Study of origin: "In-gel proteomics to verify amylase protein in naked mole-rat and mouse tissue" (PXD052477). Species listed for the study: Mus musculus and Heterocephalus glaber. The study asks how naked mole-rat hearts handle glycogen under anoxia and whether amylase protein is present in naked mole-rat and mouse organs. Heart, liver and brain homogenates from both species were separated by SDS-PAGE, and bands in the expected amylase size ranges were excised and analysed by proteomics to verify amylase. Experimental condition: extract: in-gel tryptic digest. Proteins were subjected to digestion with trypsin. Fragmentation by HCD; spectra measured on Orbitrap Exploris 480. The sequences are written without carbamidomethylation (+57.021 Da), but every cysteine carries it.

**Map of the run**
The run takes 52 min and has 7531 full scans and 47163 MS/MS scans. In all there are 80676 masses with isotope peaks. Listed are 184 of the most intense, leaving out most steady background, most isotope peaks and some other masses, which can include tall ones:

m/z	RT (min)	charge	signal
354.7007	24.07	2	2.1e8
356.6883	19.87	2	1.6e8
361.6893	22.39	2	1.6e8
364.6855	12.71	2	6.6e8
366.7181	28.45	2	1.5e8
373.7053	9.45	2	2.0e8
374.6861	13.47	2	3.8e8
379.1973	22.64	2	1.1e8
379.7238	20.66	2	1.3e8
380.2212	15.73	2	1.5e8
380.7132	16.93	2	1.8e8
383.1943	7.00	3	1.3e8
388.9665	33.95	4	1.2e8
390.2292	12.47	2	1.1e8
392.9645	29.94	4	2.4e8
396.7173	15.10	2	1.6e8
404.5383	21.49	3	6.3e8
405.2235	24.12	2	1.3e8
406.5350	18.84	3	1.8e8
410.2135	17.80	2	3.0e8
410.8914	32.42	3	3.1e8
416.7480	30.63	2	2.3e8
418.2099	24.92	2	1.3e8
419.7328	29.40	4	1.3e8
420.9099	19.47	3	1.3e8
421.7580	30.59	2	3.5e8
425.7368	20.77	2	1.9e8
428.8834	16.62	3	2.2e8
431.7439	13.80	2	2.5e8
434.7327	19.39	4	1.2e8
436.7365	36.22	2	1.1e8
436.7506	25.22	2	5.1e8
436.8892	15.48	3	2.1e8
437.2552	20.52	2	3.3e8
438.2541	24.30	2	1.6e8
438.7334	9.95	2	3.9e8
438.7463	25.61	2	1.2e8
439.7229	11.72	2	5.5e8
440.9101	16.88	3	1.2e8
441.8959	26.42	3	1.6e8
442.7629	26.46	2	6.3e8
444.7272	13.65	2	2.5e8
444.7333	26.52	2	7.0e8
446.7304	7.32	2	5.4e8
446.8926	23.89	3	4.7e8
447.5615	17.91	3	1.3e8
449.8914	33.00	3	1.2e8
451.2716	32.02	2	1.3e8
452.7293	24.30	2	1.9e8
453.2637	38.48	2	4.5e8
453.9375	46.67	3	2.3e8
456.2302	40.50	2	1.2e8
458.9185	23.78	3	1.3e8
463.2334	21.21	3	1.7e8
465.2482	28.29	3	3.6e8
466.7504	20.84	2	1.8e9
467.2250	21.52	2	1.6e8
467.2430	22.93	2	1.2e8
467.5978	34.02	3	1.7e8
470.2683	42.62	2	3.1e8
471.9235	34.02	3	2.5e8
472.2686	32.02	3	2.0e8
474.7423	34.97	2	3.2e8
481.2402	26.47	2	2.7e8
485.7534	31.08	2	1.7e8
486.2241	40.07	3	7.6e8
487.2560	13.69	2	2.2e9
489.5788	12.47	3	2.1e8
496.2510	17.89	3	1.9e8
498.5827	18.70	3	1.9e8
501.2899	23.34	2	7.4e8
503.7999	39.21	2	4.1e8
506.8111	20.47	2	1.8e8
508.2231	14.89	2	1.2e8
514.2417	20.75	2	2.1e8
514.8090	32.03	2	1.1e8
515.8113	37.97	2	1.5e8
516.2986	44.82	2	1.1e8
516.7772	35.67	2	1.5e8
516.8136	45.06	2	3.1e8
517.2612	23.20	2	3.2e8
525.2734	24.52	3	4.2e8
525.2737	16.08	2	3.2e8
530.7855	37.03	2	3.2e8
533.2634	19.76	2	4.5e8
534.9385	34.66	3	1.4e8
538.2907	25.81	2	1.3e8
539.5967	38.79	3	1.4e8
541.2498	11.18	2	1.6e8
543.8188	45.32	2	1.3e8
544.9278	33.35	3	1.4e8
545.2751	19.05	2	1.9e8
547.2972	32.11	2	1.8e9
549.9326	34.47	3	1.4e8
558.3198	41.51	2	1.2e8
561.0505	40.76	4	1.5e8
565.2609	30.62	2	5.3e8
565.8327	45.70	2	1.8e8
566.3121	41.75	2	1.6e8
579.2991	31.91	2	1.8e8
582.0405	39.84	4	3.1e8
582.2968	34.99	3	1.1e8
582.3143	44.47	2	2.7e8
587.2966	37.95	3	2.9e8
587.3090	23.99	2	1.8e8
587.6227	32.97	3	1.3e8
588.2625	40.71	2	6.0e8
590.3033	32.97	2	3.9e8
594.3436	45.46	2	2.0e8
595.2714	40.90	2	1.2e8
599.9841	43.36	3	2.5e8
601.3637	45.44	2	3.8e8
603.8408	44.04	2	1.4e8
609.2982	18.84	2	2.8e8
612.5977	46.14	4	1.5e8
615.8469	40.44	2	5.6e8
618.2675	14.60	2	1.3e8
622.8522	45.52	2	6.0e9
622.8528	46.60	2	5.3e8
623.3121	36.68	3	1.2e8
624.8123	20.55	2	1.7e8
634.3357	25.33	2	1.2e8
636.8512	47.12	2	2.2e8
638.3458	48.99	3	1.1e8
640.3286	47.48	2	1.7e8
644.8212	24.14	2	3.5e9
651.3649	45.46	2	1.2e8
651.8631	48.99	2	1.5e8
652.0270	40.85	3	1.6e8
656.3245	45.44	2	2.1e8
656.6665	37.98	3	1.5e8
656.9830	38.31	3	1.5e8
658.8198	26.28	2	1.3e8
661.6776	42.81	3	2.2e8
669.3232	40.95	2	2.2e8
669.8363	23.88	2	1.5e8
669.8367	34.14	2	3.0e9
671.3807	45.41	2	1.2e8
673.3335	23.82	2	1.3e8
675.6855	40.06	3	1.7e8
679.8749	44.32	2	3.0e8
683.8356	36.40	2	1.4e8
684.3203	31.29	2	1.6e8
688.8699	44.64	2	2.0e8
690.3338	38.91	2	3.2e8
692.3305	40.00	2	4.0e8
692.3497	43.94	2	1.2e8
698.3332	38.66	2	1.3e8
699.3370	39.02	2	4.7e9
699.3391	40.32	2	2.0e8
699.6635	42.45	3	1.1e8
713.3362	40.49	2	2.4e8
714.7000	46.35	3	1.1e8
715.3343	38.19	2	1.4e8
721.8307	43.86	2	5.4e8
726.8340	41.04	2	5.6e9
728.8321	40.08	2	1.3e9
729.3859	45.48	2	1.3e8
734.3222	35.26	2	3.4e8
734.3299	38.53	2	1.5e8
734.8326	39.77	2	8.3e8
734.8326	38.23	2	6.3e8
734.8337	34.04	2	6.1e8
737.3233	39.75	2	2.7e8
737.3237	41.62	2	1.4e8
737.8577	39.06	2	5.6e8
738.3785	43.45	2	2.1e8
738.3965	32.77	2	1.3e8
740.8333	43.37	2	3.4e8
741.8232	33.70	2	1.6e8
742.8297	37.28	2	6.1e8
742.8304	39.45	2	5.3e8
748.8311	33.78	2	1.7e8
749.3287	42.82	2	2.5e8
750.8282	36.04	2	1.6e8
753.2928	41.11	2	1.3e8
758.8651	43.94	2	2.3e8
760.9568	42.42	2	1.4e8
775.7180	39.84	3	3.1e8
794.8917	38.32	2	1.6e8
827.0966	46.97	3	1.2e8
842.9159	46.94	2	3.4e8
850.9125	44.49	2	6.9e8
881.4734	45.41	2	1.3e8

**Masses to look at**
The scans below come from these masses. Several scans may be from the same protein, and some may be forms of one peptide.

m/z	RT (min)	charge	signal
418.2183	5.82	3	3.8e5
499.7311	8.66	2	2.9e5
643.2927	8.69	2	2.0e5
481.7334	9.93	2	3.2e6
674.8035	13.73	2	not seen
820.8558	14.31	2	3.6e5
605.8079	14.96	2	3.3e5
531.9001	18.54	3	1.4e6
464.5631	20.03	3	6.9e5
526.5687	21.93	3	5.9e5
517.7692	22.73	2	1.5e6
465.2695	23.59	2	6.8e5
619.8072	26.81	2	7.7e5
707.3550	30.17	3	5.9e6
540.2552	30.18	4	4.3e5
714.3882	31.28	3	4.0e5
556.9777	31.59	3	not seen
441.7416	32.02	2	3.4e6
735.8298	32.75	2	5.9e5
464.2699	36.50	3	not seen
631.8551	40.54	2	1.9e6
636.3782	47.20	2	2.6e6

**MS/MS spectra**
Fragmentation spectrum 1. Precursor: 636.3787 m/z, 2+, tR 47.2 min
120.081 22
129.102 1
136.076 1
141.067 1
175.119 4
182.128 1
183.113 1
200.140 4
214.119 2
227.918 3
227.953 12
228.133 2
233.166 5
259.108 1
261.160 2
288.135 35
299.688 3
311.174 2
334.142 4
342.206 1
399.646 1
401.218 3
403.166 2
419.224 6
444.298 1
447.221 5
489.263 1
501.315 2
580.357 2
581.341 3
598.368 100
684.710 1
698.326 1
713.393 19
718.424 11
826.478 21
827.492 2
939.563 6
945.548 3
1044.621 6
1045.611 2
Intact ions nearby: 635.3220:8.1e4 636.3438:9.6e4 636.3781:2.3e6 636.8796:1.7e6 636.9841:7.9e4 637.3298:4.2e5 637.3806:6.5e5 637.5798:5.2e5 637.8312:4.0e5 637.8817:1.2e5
Assigned peaks: 175.119 is y1 +R; 200.140 is b2 +KA; 598.368 is b5 +IRE; 299.688 is b5++; 713.393 is b6 +D; 826.478 is b7 +L; 939.563 is b8 +L; 182.128 is b2-H2O; 183.113 is b2-NH3; 580.357 is b5-H2O; 581.341 is b5-NH3
Putative peptide: KAIREDLLSAR
Match confidence: 95%
Source protein: SFRS2-interacting protein (GW7_00212, G5B1W6, Heterocephalus glaber)

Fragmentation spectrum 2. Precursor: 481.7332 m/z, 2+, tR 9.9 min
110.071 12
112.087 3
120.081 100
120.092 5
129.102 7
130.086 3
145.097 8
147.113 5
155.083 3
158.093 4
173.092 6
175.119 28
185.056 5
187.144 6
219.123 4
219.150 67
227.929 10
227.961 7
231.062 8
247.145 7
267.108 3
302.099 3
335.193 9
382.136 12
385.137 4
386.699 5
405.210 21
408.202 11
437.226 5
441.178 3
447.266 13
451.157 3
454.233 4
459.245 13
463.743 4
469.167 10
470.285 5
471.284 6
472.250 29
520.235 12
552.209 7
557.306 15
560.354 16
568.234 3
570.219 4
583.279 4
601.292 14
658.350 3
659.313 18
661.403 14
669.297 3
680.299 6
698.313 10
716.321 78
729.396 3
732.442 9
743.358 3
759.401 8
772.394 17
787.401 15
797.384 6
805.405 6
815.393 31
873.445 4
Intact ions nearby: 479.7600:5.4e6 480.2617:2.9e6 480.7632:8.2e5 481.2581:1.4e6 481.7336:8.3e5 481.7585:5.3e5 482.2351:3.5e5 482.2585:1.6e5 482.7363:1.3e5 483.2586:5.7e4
Assigned peaks: 147.113 is y1 +K; 335.193 is y3 +ST; 472.250 is y4 +H; 601.292 is y5 +E; 716.321 is y6 +D; 815.393 is y7 +V; 408.202 is y7++; 247.145 is b2 +FV; 129.102 is y1-H2O; 130.086 is y1-NH3; 454.233 is y4-H2O; 583.279 is y5-H2O; 698.313 is y6-H2O; 797.384 is y7-H2O; 219.150 is a2; 267.108 is EH internal; 382.136 is DEH internal; 469.167 is DEHS internal; 110.071 is imm. H; 120.081 is imm. F
Putative peptide: FVDEHSTK
Match confidence: 98%
Source protein: Protein disulfide-isomerase A4 (PDIA4, G5BET1, Heterocephalus glaber)

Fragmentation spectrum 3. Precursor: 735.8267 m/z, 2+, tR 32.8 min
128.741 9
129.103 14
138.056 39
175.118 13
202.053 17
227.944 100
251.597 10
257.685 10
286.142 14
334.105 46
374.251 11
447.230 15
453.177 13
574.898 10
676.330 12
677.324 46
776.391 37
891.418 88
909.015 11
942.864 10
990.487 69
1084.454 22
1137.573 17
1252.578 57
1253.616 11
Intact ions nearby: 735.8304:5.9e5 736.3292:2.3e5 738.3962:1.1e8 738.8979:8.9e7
Assigned peaks: 175.118 is y1 +R; 447.230 is y4 +SNA; 677.324 is y6 +TE; 776.391 is y7 +V; 891.418 is y8 +D; 990.487 is y9 +V; 1137.573 is y10 +F; 1252.578 is y11 +D; 334.105 is b3 +AM[Oxidation]D
Putative peptide: AM[Oxidation]DFVDVTESNAR
Match confidence: 90%
Source protein: Glutamine amidotransferase-like class 1 domain-containing protein 1 (GW7_12709, G5C8G9, Heterocephalus glaber)

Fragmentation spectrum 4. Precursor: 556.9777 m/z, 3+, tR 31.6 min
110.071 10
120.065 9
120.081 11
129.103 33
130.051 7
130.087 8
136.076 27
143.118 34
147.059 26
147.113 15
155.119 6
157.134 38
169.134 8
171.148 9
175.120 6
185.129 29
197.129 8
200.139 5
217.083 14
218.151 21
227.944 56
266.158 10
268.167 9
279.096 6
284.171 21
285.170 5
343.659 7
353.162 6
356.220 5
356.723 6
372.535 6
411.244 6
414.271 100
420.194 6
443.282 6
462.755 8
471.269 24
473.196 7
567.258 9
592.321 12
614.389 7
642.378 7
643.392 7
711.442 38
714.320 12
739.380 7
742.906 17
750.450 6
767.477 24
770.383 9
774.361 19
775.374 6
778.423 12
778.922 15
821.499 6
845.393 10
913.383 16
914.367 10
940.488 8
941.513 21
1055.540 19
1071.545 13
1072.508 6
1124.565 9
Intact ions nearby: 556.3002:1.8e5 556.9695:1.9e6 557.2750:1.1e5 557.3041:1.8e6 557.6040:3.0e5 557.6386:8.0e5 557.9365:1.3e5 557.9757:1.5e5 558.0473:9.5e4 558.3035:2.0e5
Assigned peaks: 147.113 is y1 +K; 218.151 is y2 +A; 414.271 is y4 +PV; 711.442 is y7 +PSI; 592.321 is y11++; 742.906 is y14++ +STL; 778.423 is y15++ +A; 185.129 is b2 +IA; 614.389 is b6; 1055.540 is b10; 129.103 is y1-H2O; 130.087 is y1-NH3; 200.139 is y2-H2O; 1124.565 is b11-H2O; 157.134 is a2; 268.167 is PVA internal; 778.922 is y15++ iso1
Putative peptide: IASTLKDNDPSIPVAK
Match confidence: 99%
Source protein: Protein disulfide-isomerase A4 (PDIA4, G5BET1, Heterocephalus glaber)

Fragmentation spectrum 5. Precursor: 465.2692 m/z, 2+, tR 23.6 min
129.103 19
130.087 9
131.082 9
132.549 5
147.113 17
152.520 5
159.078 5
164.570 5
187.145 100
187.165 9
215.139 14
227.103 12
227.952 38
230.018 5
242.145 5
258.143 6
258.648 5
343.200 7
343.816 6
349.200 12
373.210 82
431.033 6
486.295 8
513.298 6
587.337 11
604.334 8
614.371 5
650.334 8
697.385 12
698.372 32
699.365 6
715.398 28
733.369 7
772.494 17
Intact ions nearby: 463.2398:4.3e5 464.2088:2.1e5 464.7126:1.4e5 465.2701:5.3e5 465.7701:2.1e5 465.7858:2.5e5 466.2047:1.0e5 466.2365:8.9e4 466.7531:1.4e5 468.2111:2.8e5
Assigned peaks: 147.113 is y1 +K; 373.210 is y3 +PE; 486.295 is y4 +L; 587.337 is y5 +T; 715.398 is y6 +Q; 215.139 is b2 +TL; 343.200 is b3 +Q; 129.103 is y1-H2O; 130.087 is y1-NH3; 258.143 is y2-H2O; 697.385 is y6-H2O; 698.372 is y6-NH3; 349.200 is y6-H2O++; 187.145 is a2; 227.103 is PE internal
Putative peptide: TLQTLPEK
Match confidence: 90%
Source protein: Porphobilinogen deaminase (HMBS, G5BHN5, Heterocephalus glaber)

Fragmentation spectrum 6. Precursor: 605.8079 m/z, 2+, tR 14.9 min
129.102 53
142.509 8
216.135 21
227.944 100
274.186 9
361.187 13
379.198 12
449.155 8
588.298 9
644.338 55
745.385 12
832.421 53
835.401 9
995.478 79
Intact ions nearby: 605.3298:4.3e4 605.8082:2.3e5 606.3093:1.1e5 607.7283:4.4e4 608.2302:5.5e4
Assigned peaks: 274.186 is y2 +VR; 644.338 is y6; 745.385 is y7 +T; 832.421 is y8 +S; 995.478 is y9 +Y; 216.135 is b2 +SK; 379.198 is b3 +Y; 361.187 is b3-H2O
Putative peptide: SKYSTPSGEVR
Match confidence: 99%
Source protein: Aminopeptidase (Npepps, A0AAX6PV76, Heterocephalus glaber)

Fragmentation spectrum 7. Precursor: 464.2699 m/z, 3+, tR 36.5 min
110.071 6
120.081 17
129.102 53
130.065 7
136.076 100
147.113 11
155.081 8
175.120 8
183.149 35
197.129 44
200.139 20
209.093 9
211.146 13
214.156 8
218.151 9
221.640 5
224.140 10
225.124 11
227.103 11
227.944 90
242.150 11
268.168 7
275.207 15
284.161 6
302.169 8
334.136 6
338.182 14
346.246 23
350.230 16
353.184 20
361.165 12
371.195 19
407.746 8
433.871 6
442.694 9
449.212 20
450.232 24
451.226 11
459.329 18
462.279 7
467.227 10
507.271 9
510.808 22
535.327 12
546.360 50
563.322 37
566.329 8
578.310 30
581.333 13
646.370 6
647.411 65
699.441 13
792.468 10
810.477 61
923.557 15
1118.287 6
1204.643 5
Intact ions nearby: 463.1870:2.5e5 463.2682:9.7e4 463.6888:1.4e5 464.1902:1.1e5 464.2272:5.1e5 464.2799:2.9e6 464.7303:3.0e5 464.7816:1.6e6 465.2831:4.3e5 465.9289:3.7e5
Assigned peaks: 147.113 is y1 +K; 275.207 is y2 +K; 346.246 is y3 +A; 459.329 is y4 +L; 546.360 is y5 +S; 647.411 is y6 +T; 810.477 is y7 +Y; 923.557 is y8 +I; 462.279 is y8++; 510.808 is y9++ +P; 242.150 is b2 +QL; 371.195 is b3 +E; 581.333 is b5 +PI; 129.102 is y1-H2O; 792.468 is y7-H2O; 566.329 is y10-H2O++; 224.140 is b2-H2O; 225.124 is b2-NH3; 353.184 is b3-H2O; 450.232 is b4-H2O; 451.226 is b4-NH3; 563.322 is b5-H2O; 214.156 is a2; 183.149 is PI-CO internal; 200.139 is AK internal; 209.093 is EP-H2O internal; 211.146 is PI internal; 227.103 is EP internal; 284.161 is TSL-H2O internal; 302.169 is TSL internal; 136.076 is imm. Y
Putative peptide: QLEPIYTSLAKK
Match confidence: 99%
Source protein: Protein disulfide-isomerase A4 (PDIA4, G5BET1, Heterocephalus glaber)

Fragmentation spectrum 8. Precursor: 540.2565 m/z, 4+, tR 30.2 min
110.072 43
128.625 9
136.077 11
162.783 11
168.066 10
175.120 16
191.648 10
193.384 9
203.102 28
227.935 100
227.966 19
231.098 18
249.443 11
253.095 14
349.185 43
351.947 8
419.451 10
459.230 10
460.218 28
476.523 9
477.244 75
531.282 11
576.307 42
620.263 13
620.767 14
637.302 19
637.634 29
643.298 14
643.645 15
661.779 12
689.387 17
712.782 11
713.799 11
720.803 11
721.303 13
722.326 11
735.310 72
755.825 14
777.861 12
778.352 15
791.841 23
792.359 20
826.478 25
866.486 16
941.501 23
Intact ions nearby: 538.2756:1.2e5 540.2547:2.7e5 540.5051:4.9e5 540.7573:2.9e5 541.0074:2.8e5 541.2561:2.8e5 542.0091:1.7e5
Assigned peaks: 175.120 is y1 +R; 349.185 is y3 +SS; 477.244 is y4 +Q; 576.307 is y5 +V; 689.387 is y6 +L; 722.326 is y13++; 643.298 is y17+++; 231.098 is b2 +TE; 735.310 is b13++; 791.841 is b14++ +L; 459.230 is y4-H2O; 460.218 is y4-NH3; 777.861 is y14-NH3++; 661.779 is b12-H2O++; 203.102 is a2
Putative peptide: TEELNKEVASNSELVQSSR plus a potassium ion in place of a proton (+37.956 Da), site not determined
Match confidence: 40%
Source protein: Keratin, type I cytoskeletal 16 (KRT16, P08779, Homo sapiens) (or a close relative), a common contaminant, if the peptide is right

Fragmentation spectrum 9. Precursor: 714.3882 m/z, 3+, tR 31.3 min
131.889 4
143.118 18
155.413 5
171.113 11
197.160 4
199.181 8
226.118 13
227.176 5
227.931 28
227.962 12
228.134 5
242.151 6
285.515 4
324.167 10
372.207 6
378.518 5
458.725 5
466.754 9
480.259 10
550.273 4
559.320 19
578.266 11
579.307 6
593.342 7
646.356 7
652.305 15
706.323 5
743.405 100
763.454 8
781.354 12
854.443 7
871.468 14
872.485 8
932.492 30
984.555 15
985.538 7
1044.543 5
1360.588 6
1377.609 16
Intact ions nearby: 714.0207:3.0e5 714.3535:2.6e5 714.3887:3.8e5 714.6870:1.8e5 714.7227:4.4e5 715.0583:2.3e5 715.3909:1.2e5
Assigned peaks: 559.320 is y5; 646.356 is y6 +S; 743.405 is y7 +P; 372.207 is y7++; 871.468 is y8 +Q; 984.555 is y9 +L; 227.176 is b2 +LL; 932.492 is b8; 466.754 is b8++; 579.307 is b10++ +PQ; 854.443 is y8-NH3; 199.181 is a2; 226.118 is QP internal; 242.151 is LQ internal; 578.266 is PHSQQ internal
Putative peptide: LLQPHSQQPQLQPSPVTSR
Match confidence: 90%
Source protein: Torsin-1A-interacting protein 1 (TOR1AIP1, A0A0P6IZ59, Heterocephalus glaber)
Probably mixed in: AVGLVSHVPEQNQEGDAAYR (3+), giving 171.113 is b2; 228.134 is b3; 480.259 is y4; 652.305 is y6; 781.354 is y7; 1377.609 is y12

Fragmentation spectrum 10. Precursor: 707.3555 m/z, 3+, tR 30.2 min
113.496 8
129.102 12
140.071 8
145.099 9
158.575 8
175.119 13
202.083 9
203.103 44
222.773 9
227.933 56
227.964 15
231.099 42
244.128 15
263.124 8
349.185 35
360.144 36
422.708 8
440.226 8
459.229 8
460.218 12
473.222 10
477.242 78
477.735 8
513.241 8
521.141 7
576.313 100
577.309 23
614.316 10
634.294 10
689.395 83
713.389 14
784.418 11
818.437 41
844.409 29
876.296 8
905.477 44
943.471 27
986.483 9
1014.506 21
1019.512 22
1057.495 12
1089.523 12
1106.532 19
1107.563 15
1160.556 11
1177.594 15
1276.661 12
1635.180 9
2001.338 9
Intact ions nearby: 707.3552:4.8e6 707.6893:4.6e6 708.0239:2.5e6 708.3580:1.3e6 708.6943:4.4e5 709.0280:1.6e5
Assigned peaks: 175.119 is y1 +R; 349.185 is y3 +SS; 477.242 is y4 +Q; 576.313 is y5 +V; 689.395 is y6 +L; 818.437 is y7 +E; 905.477 is y8 +S; 1019.512 is y9 +N; 1106.532 is y10 +S; 1177.594 is y11 +A; 1276.661 is y12 +V; 231.099 is b2 +TE; 360.144 is b3 +E; 473.222 is b4 +L; 844.409 is b7 +NKE; 422.708 is b7++; 943.471 is b8 +V; 1014.506 is b9 +A; 459.229 is y4-H2O; 460.218 is y4-NH3; 1089.523 is y10-NH3; 1160.556 is y11-NH3; 203.103 is a2; 202.083 is SN internal
Putative peptide: TEELNKEVASNSELVQSSR
Match confidence: 99%
Source protein: Keratin, type I cytoskeletal 16 (KRT16, P08779, Homo sapiens) (or a close relative), a common contaminant

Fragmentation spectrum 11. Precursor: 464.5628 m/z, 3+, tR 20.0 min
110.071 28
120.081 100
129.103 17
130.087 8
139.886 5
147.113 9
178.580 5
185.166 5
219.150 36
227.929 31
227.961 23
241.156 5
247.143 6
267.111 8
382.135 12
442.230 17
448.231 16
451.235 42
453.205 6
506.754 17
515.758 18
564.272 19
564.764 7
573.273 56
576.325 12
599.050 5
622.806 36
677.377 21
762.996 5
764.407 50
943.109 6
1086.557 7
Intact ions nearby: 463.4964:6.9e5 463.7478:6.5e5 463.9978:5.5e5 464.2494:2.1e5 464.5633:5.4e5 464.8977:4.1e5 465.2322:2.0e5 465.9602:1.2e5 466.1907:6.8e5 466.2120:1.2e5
Relative to scan 2, this peptide measures about 429.21 Da heavier. Shared peaks include that scan's b2. Shifted by that mass, divided by the ion's charge: scan 2's y1 to 576.325 (y4 here), y3 to 764.407 (y6 here), y7++ to 622.806 (y10++ here).
Assigned peaks: 448.231 is y3 +WSR; 576.325 is y4 +K; 677.377 is y5 +T; 764.407 is y6 +S; 451.235 is y7++ +H; 515.758 is y8++ +E; 573.273 is y9++ +D; 622.806 is y10++ +V; 247.143 is b2 +FV; 442.230 is y7-H2O++; 506.754 is y8-H2O++; 564.272 is y9-H2O++; 564.764 is y9-NH3++; 219.150 is a2; 267.111 is EH internal; 382.135 is DEH internal; 110.071 is imm. H; 120.081 is imm. F
Putative peptide: FVDEHSTKWSR
Match confidence: 99%
Source protein: Protein disulfide-isomerase A4 (PDIA4, G5BET1, Heterocephalus glaber)

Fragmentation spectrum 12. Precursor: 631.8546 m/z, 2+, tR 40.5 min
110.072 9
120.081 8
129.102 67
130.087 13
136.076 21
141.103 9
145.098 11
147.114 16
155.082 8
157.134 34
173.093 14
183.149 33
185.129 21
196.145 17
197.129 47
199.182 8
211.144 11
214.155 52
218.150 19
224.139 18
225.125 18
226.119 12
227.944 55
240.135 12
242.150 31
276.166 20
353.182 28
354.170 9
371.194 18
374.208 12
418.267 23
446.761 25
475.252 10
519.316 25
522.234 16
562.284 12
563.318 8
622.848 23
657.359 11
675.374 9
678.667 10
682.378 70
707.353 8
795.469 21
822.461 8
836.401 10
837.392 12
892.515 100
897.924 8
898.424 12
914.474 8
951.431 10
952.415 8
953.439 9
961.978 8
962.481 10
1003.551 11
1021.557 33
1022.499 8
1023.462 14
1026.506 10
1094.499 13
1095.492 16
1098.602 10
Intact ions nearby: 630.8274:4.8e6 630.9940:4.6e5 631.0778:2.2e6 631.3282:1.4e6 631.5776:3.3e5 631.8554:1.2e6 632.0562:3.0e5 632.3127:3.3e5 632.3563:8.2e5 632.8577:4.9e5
Against scan 7, the neutral mass is about 128.09 Da lighter. Recurring here: scan 7's b2, b3 and y1. Shifted by that mass: that scan's y3 to 218.150 (y2 here), y5 to 418.267 (y4 here), y6 to 519.316 (y5 here), y7 to 682.378 (y6 here), y8 to 795.469 (y7 here).
Assigned peaks: 147.114 is y1 +K; 218.150 is y2 +A; 418.267 is y4 +SL; 519.316 is y5 +T; 682.378 is y6 +Y; 795.469 is y7 +I; 892.515 is y8 +P; 446.761 is y8++; 1021.557 is y9 +E; 242.150 is b2 +QL; 371.194 is b3 +E; 129.102 is y1-H2O; 130.087 is y1-NH3; 1003.551 is y9-H2O; 224.139 is b2-H2O; 225.125 is b2-NH3; 353.182 is b3-H2O; 354.170 is b3-NH3; 563.318 is b5-H2O; 214.155 is a2; 622.848 is precursor-H2O++; 157.134 is LA-CO internal; 183.149 is PI-CO internal; 185.129 is LA internal; 211.144 is PI internal; 374.208 is PIY internal; 562.284 is PIYTS internal; 675.374 is PIYTSL internal; 136.076 is imm. Y
Putative peptide: QLEPIYTSLAK
Match confidence: 99%
Source protein: Protein disulfide-isomerase A4 (PDIA4, G5BET1, Heterocephalus glaber)

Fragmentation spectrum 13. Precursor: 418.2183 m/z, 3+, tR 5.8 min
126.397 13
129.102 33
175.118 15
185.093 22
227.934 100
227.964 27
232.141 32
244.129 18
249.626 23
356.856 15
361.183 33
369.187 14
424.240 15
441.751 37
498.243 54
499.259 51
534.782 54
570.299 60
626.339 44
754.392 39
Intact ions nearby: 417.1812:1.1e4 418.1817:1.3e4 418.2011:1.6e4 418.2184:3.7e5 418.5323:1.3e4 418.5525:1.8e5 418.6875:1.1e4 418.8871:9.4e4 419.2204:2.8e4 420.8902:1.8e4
Assigned peaks: 175.118 is y1 +R; 232.141 is y2 +G; 361.183 is y3 +E; 498.243 is y4 +H; 249.626 is y4++; 626.339 is y5 +K; 754.392 is y6 +Q; 441.751 is y7++ +K; 534.782 is y9++ +AD; 356.856 is y9+++; 570.299 is y10++ +A; 185.093 is b2 +[Acetyl]-AA; 499.259 is b5 +ADK; 369.187 is y6-NH3++; 244.129 is DK internal
Putative peptide: [Acetyl]-AAADKQKHEGR
Match confidence: 99%
Source protein: 5'-AMP-activated protein kinase catalytic subunit alpha-1 (Prkaa1, A0AAX6PCA8, Heterocephalus glaber)

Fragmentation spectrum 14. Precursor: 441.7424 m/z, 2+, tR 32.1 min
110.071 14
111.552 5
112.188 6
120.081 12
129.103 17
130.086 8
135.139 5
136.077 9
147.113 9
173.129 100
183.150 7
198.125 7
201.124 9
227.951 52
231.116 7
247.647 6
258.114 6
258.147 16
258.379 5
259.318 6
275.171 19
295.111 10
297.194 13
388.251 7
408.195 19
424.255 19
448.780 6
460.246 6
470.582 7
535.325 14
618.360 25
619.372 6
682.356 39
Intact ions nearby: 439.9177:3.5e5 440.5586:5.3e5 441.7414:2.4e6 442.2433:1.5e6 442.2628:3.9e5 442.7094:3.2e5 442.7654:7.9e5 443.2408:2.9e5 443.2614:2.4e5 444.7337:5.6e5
Assigned peaks: 147.113 is y1 +K; 275.171 is y2 +Q; 388.251 is y3 +L; 535.325 is y4 +F; 682.356 is y5 +M[Oxidation]; 201.124 is b2 +SL; 129.103 is y1-H2O; 130.086 is y1-NH3; 258.147 is y2-NH3; 618.360 is y5-CH4SO; 173.129 is a2; 295.111 is M[Oxidation]F internal; 408.195 is LM[Oxidation]F internal; 120.081 is imm. F
Putative peptide: SLM[Oxidation]FLQK
Match confidence: 50%
Not ruled out: SIM[Oxidation]FIQK (prob. 50%)
Source protein: Torsin-1A-interacting protein 1 (TOR1AIP1, A0A0P6IZ59, Heterocephalus glaber)

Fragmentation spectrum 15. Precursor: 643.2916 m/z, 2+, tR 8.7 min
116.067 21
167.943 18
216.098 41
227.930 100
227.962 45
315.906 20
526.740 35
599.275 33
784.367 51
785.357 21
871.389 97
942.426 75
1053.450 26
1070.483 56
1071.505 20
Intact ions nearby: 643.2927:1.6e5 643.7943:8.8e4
Assigned peaks: 599.275 is y5; 784.367 is y7 +GQ; 871.389 is y8 +S; 942.426 is y9 +A; 1070.483 is y10 +Q; 216.098 is b2 +SQ; 1053.450 is y10-NH3; 526.740 is y10-H2O++
Putative peptide: SQQASGQSYSSR
Match confidence: 90%
Source protein: Keratin, type I cytoskeletal 16 (KRT16, P08779, Homo sapiens) (or a close relative), a common contaminant

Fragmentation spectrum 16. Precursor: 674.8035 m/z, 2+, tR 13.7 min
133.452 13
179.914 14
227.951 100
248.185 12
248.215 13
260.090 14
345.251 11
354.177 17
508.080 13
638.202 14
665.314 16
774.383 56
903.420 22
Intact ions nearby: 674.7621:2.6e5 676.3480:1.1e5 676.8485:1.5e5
Assigned peaks: 774.383 is y7; 903.420 is y8 +E; 260.090 is b3 +SGD
Putative peptide: SGDSVEPGDQTTR
Match confidence: 90%
Source protein: Torsin-1A-interacting protein 1 (TOR1AIP1, A0A0P6IZ59, Heterocephalus glaber)

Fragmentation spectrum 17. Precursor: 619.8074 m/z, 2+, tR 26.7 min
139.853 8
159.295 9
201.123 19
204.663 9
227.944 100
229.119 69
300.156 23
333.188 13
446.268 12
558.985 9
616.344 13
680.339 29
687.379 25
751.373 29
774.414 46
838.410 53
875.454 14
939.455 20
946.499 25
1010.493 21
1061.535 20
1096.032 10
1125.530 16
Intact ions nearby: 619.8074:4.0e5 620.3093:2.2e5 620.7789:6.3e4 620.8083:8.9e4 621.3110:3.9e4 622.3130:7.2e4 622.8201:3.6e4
Assigned peaks: 333.188 is y3 +ASR; 446.268 is y4 +L; 680.339 is y6 +SM[Oxidation]; 751.373 is y7 +A; 838.410 is y8 +S; 939.455 is y9 +T; 1010.493 is y10 +A; 1125.530 is y11 +D; 229.119 is b2 +ID; 300.156 is b3 +A; 616.344 is y6-CH4SO; 687.379 is y7-CH4SO; 774.414 is y8-CH4SO; 875.454 is y9-CH4SO; 946.499 is y10-CH4SO; 201.123 is a2
Putative peptide: IDATSASM[Oxidation]LASR
Match confidence: 99%
Source protein: Protein disulfide-isomerase A4 (PDIA4, G5BET1, Heterocephalus glaber)

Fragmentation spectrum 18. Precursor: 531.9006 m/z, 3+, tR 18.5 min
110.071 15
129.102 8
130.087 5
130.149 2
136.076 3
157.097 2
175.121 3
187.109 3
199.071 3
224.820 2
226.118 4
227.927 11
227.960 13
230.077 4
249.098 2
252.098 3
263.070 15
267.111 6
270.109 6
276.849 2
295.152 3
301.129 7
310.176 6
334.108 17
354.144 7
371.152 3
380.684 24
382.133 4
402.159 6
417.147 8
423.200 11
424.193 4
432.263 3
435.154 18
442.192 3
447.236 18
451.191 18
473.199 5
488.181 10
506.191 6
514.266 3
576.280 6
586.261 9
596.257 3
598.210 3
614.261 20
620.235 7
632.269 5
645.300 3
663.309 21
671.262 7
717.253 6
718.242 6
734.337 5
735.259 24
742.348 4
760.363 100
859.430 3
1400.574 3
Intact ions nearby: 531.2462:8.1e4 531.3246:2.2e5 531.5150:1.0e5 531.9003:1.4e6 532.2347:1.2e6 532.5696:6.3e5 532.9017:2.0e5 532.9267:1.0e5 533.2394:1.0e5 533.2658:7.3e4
Assigned peaks: 310.176 is y2 +YK; 447.236 is y3 +H; 576.280 is y4 +E; 663.309 is y5 +S; 760.363 is y6 +P; 380.684 is y6++; 859.430 is y7 +V; 263.070 is b2 +M[Oxidation]D; 334.108 is b3 +A; 435.154 is b4 +T; 506.191 is b5 +A; 620.235 is b6 +N; 735.259 is b7 +D; 129.102 is y1-H2O; 130.087 is y1-NH3; 645.300 is y5-H2O; 742.348 is y6-H2O; 199.071 is b2-CH4SO; 270.109 is b3-CH4SO; 417.147 is b4-H2O; 442.192 is b5-CH4SO; 488.181 is b5-H2O; 671.262 is b7-CH4SO; 717.253 is b7-H2O; 718.242 is b7-NH3; 230.077 is ND internal; 249.098 is EH-H2O internal; 267.111 is EH internal; 301.129 is HY internal; 354.144 is SEH internal; 402.159 is TAND internal; 451.191 is PSEH internal; 614.261 is PSEHY internal; 110.071 is imm. H; 136.076 is imm. Y
Putative peptide: M[Oxidation]DATANDVPSEHYK
Match confidence: 99%
Source protein: Protein disulfide-isomerase A4 (PDIA4, G5BET1, Heterocephalus glaber)

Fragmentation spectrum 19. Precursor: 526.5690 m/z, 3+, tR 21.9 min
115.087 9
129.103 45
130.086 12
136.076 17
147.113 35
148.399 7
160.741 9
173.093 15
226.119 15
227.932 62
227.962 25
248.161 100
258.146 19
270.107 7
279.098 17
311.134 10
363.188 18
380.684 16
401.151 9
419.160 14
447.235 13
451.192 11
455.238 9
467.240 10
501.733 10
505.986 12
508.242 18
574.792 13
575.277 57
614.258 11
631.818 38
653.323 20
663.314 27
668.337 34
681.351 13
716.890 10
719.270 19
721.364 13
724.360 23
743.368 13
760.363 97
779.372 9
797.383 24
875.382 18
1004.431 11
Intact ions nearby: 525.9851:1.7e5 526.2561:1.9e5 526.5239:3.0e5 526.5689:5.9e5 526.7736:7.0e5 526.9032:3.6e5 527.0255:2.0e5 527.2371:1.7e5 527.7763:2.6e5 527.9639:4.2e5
Compared with scan 18, the neutral mass is about 15.99 Da lighter. Recurring here: that scan's y3, y5, y6 and y6++. Shifted by that mass: scan 18's b4 to 419.160, b7 to 719.270.
Assigned peaks: 147.113 is y1 +K; 447.235 is y3 +HY; 663.314 is y5 +SE; 760.363 is y6 +P; 380.684 is y6++; 419.160 is b4; 719.270 is b7 +AND; 129.103 is y1-H2O; 130.086 is y1-NH3; 401.151 is b4-H2O; 451.192 is PSEH internal; 614.258 is PSEHY internal; 136.076 is imm. Y
Putative peptide: MDATANDVPSEHYK
Match confidence: 90%
Source protein: Protein disulfide-isomerase A4 (PDIA4, G5BET1, Heterocephalus glaber)

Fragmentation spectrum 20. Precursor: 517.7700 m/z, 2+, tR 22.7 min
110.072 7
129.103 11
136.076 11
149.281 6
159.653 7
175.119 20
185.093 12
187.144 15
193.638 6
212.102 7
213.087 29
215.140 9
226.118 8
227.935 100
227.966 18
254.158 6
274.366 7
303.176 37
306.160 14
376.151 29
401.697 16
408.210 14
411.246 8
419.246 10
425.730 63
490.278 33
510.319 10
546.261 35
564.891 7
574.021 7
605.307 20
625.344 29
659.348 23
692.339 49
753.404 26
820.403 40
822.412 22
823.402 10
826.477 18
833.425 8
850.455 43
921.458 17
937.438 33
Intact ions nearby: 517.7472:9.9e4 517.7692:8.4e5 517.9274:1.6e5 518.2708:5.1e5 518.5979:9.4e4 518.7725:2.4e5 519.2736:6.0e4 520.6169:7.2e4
Assigned peaks: 175.119 is y1 +R; 411.246 is y3 +HV; 510.319 is y4 +V; 625.344 is y5 +D; 753.404 is y6 +Q; 850.455 is y7 +P; 425.730 is y7++; 185.093 is b2 +[Acetyl]-AA; 833.425 is y7-NH3; 110.072 is imm. H
Putative peptide: [Acetyl]-AAPQDVHVR
Match confidence: 80%
Source protein: Vesicle transport protein SEC20 (Bnip1, Q6QD59, Mus musculus), if the peptide is right
Probably mixed in: PDYLGADQR (2+), giving 213.087 is b2; 303.176 is y2; 376.151 is b3; 546.261 is b5; 659.348 is y6; 822.412 is y7; 937.438 is y8

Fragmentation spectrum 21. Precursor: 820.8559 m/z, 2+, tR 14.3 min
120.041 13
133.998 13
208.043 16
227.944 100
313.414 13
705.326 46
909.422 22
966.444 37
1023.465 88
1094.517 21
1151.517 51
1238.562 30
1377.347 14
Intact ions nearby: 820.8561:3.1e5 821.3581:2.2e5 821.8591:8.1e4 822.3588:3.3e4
Assigned peaks: 705.326 is y8; 909.422 is y10 +GF; 966.444 is y11 +G; 1023.465 is y12 +G; 1094.517 is y13 +A; 1151.517 is y14 +G; 1238.562 is y15 +S
Putative peptide: SGGGGSSGAGGGFGGGTGNSR
Match confidence: 90%
Source protein: Signal peptidase complex subunit 2 (Spcs2, A0AAX6PZK1, Heterocephalus glaber)

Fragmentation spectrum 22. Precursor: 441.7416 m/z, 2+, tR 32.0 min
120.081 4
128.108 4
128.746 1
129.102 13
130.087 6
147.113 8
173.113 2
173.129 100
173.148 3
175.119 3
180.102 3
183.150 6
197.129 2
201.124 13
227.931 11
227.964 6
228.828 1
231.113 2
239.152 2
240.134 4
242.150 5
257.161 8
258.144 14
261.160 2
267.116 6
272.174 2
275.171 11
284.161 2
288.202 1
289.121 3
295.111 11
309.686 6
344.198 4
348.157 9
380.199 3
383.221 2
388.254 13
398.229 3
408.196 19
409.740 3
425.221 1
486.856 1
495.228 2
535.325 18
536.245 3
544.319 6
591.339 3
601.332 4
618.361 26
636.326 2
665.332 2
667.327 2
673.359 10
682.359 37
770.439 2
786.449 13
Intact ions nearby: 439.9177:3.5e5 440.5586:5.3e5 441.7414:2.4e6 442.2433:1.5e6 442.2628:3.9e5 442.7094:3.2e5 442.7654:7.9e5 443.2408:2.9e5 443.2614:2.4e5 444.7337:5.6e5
Assigned peaks: 147.113 is y1 +K; 275.171 is y2 +Q; 388.254 is y3 +L; 535.325 is y4 +F; 682.359 is y5 +M[Oxidation]; 398.229 is y6++ +L; 201.124 is b2 +SL; 348.157 is b3 +M[Oxidation]; 495.228 is b4 +F; 129.102 is y1-H2O; 130.087 is y1-NH3; 257.161 is y2-H2O; 258.144 is y2-NH3; 618.361 is y5-CH4SO; 665.332 is y5-NH3; 284.161 is b3-CH4SO; 173.129 is a2; 409.740 is precursor-CH4SO++; 242.150 is LQ internal; 261.160 is FL internal; 267.116 is M[Oxidation]F-CO internal; 295.111 is M[Oxidation]F internal; 408.196 is LM[Oxidation]F internal; 120.081 is imm. F
Putative peptide: SLM[Oxidation]FLQK
Match confidence: 50%
Not ruled out: SIM[Oxidation]FIQK (prob. 50%)
Source protein: Torsin-1A-interacting protein 1 (TOR1AIP1, A0A0P6IZ59, Heterocephalus glaber)

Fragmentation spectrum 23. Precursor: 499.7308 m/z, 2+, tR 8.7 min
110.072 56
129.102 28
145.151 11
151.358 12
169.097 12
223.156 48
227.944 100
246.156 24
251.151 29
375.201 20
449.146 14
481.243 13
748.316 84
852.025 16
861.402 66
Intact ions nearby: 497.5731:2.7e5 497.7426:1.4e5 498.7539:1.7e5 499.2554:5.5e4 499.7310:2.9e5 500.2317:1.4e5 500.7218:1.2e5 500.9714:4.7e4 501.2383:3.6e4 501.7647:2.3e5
Assigned peaks: 246.156 is y2 +AR; 375.201 is y3 +E; 748.316 is y6 +EED; 861.402 is y7 +I; 251.151 is b2 +HI; 223.156 is a2; 110.072 is imm. H
Putative peptide: HIEEDEAR
Match confidence: 99%
Source protein: Sperm motility kinase Y (Gm7168, A0AUV4, Mus musculus)

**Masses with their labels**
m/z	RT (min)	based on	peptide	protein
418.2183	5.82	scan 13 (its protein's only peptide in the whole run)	[Acetyl]-AAADKQKHEGR	Prkaa1 (rests on one peptide)
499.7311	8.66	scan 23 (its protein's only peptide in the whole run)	HIEEDEAR	Gm7168 (rests on one peptide)
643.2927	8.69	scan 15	SQQASGQSYSSR	KRT16 of Homo sapiens (or a close relative), a contaminant
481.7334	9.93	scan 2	FVDEHSTK	PDIA4
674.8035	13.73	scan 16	SGDSVEPGDQTTR	TOR1AIP1
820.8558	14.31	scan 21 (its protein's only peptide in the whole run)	SGGGGSSGAGGGFGGGTGNSR	Spcs2 (rests on one peptide)
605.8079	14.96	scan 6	SKYSTPSGEVR	Npepps
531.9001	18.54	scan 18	M[Oxidation]DATANDVPSEHYK	PDIA4
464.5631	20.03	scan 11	FVDEHSTKWSR	PDIA4
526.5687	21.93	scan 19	MDATANDVPSEHYK	PDIA4
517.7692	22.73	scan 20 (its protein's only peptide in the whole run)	[Acetyl]-AAPQDVHVR (uncertain)	Bnip1, if the peptide is right (rests on one peptide)
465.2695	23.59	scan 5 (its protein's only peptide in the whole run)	TLQTLPEK	HMBS (rests on one peptide)
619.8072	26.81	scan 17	IDATSASM[Oxidation]LASR	PDIA4
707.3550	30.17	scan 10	TEELNKEVASNSELVQSSR	KRT16 of Homo sapiens (or a close relative), a contaminant
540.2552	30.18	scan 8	TEELNKEVASNSELVQSSR with a potassium ion in place of a proton (+37.956 Da); the site is not settled (only a guess)	KRT16 of Homo sapiens (or a close relative), a contaminant, if the peptide is right
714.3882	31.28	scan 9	LLQPHSQQPQLQPSPVTSR	TOR1AIP1
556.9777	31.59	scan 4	IASTLKDNDPSIPVAK	PDIA4
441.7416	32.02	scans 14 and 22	SLM[Oxidation]FLQK (I or L uncertain)	TOR1AIP1
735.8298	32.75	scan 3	AM[Oxidation]DFVDVTESNAR	Glutamine amidotransferase-like class 1 domain-containing protein 1 (G5C8G9)
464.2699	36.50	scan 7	QLEPIYTSLAKK	PDIA4
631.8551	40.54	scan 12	QLEPIYTSLAK	PDIA4
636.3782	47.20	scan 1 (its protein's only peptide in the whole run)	KAIREDLLSAR	SFRS2-interacting protein (G5B1W6) (rests on one peptide)

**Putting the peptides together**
- Scans 2, 4, 7, 11, 12, 17, 18 and 19: 7 peptides of Protein disulfide-isomerase A4 (PDIA4, G5BET1, Heterocephalus glaber). These scans cover residues 102-129, 558-569, 581-594 and 628-638 of its 643 residues.
- Scans 9, 14, 16 and 22: 3 peptides of Torsin-1A-interacting protein 1 (TOR1AIP1, A0A0P6IZ59, Heterocephalus glaber). These scans cover residues 130-148, 254-266 and 421-427 of its 614 residues.
- Scans 10 and 15: 2 peptides of Keratin, type I cytoskeletal 16 (KRT16, P08779, Homo sapiens), a common contaminant. These scans cover residues 312-330 and 430-441 of its 473 residues. Scan 8 may belong here too.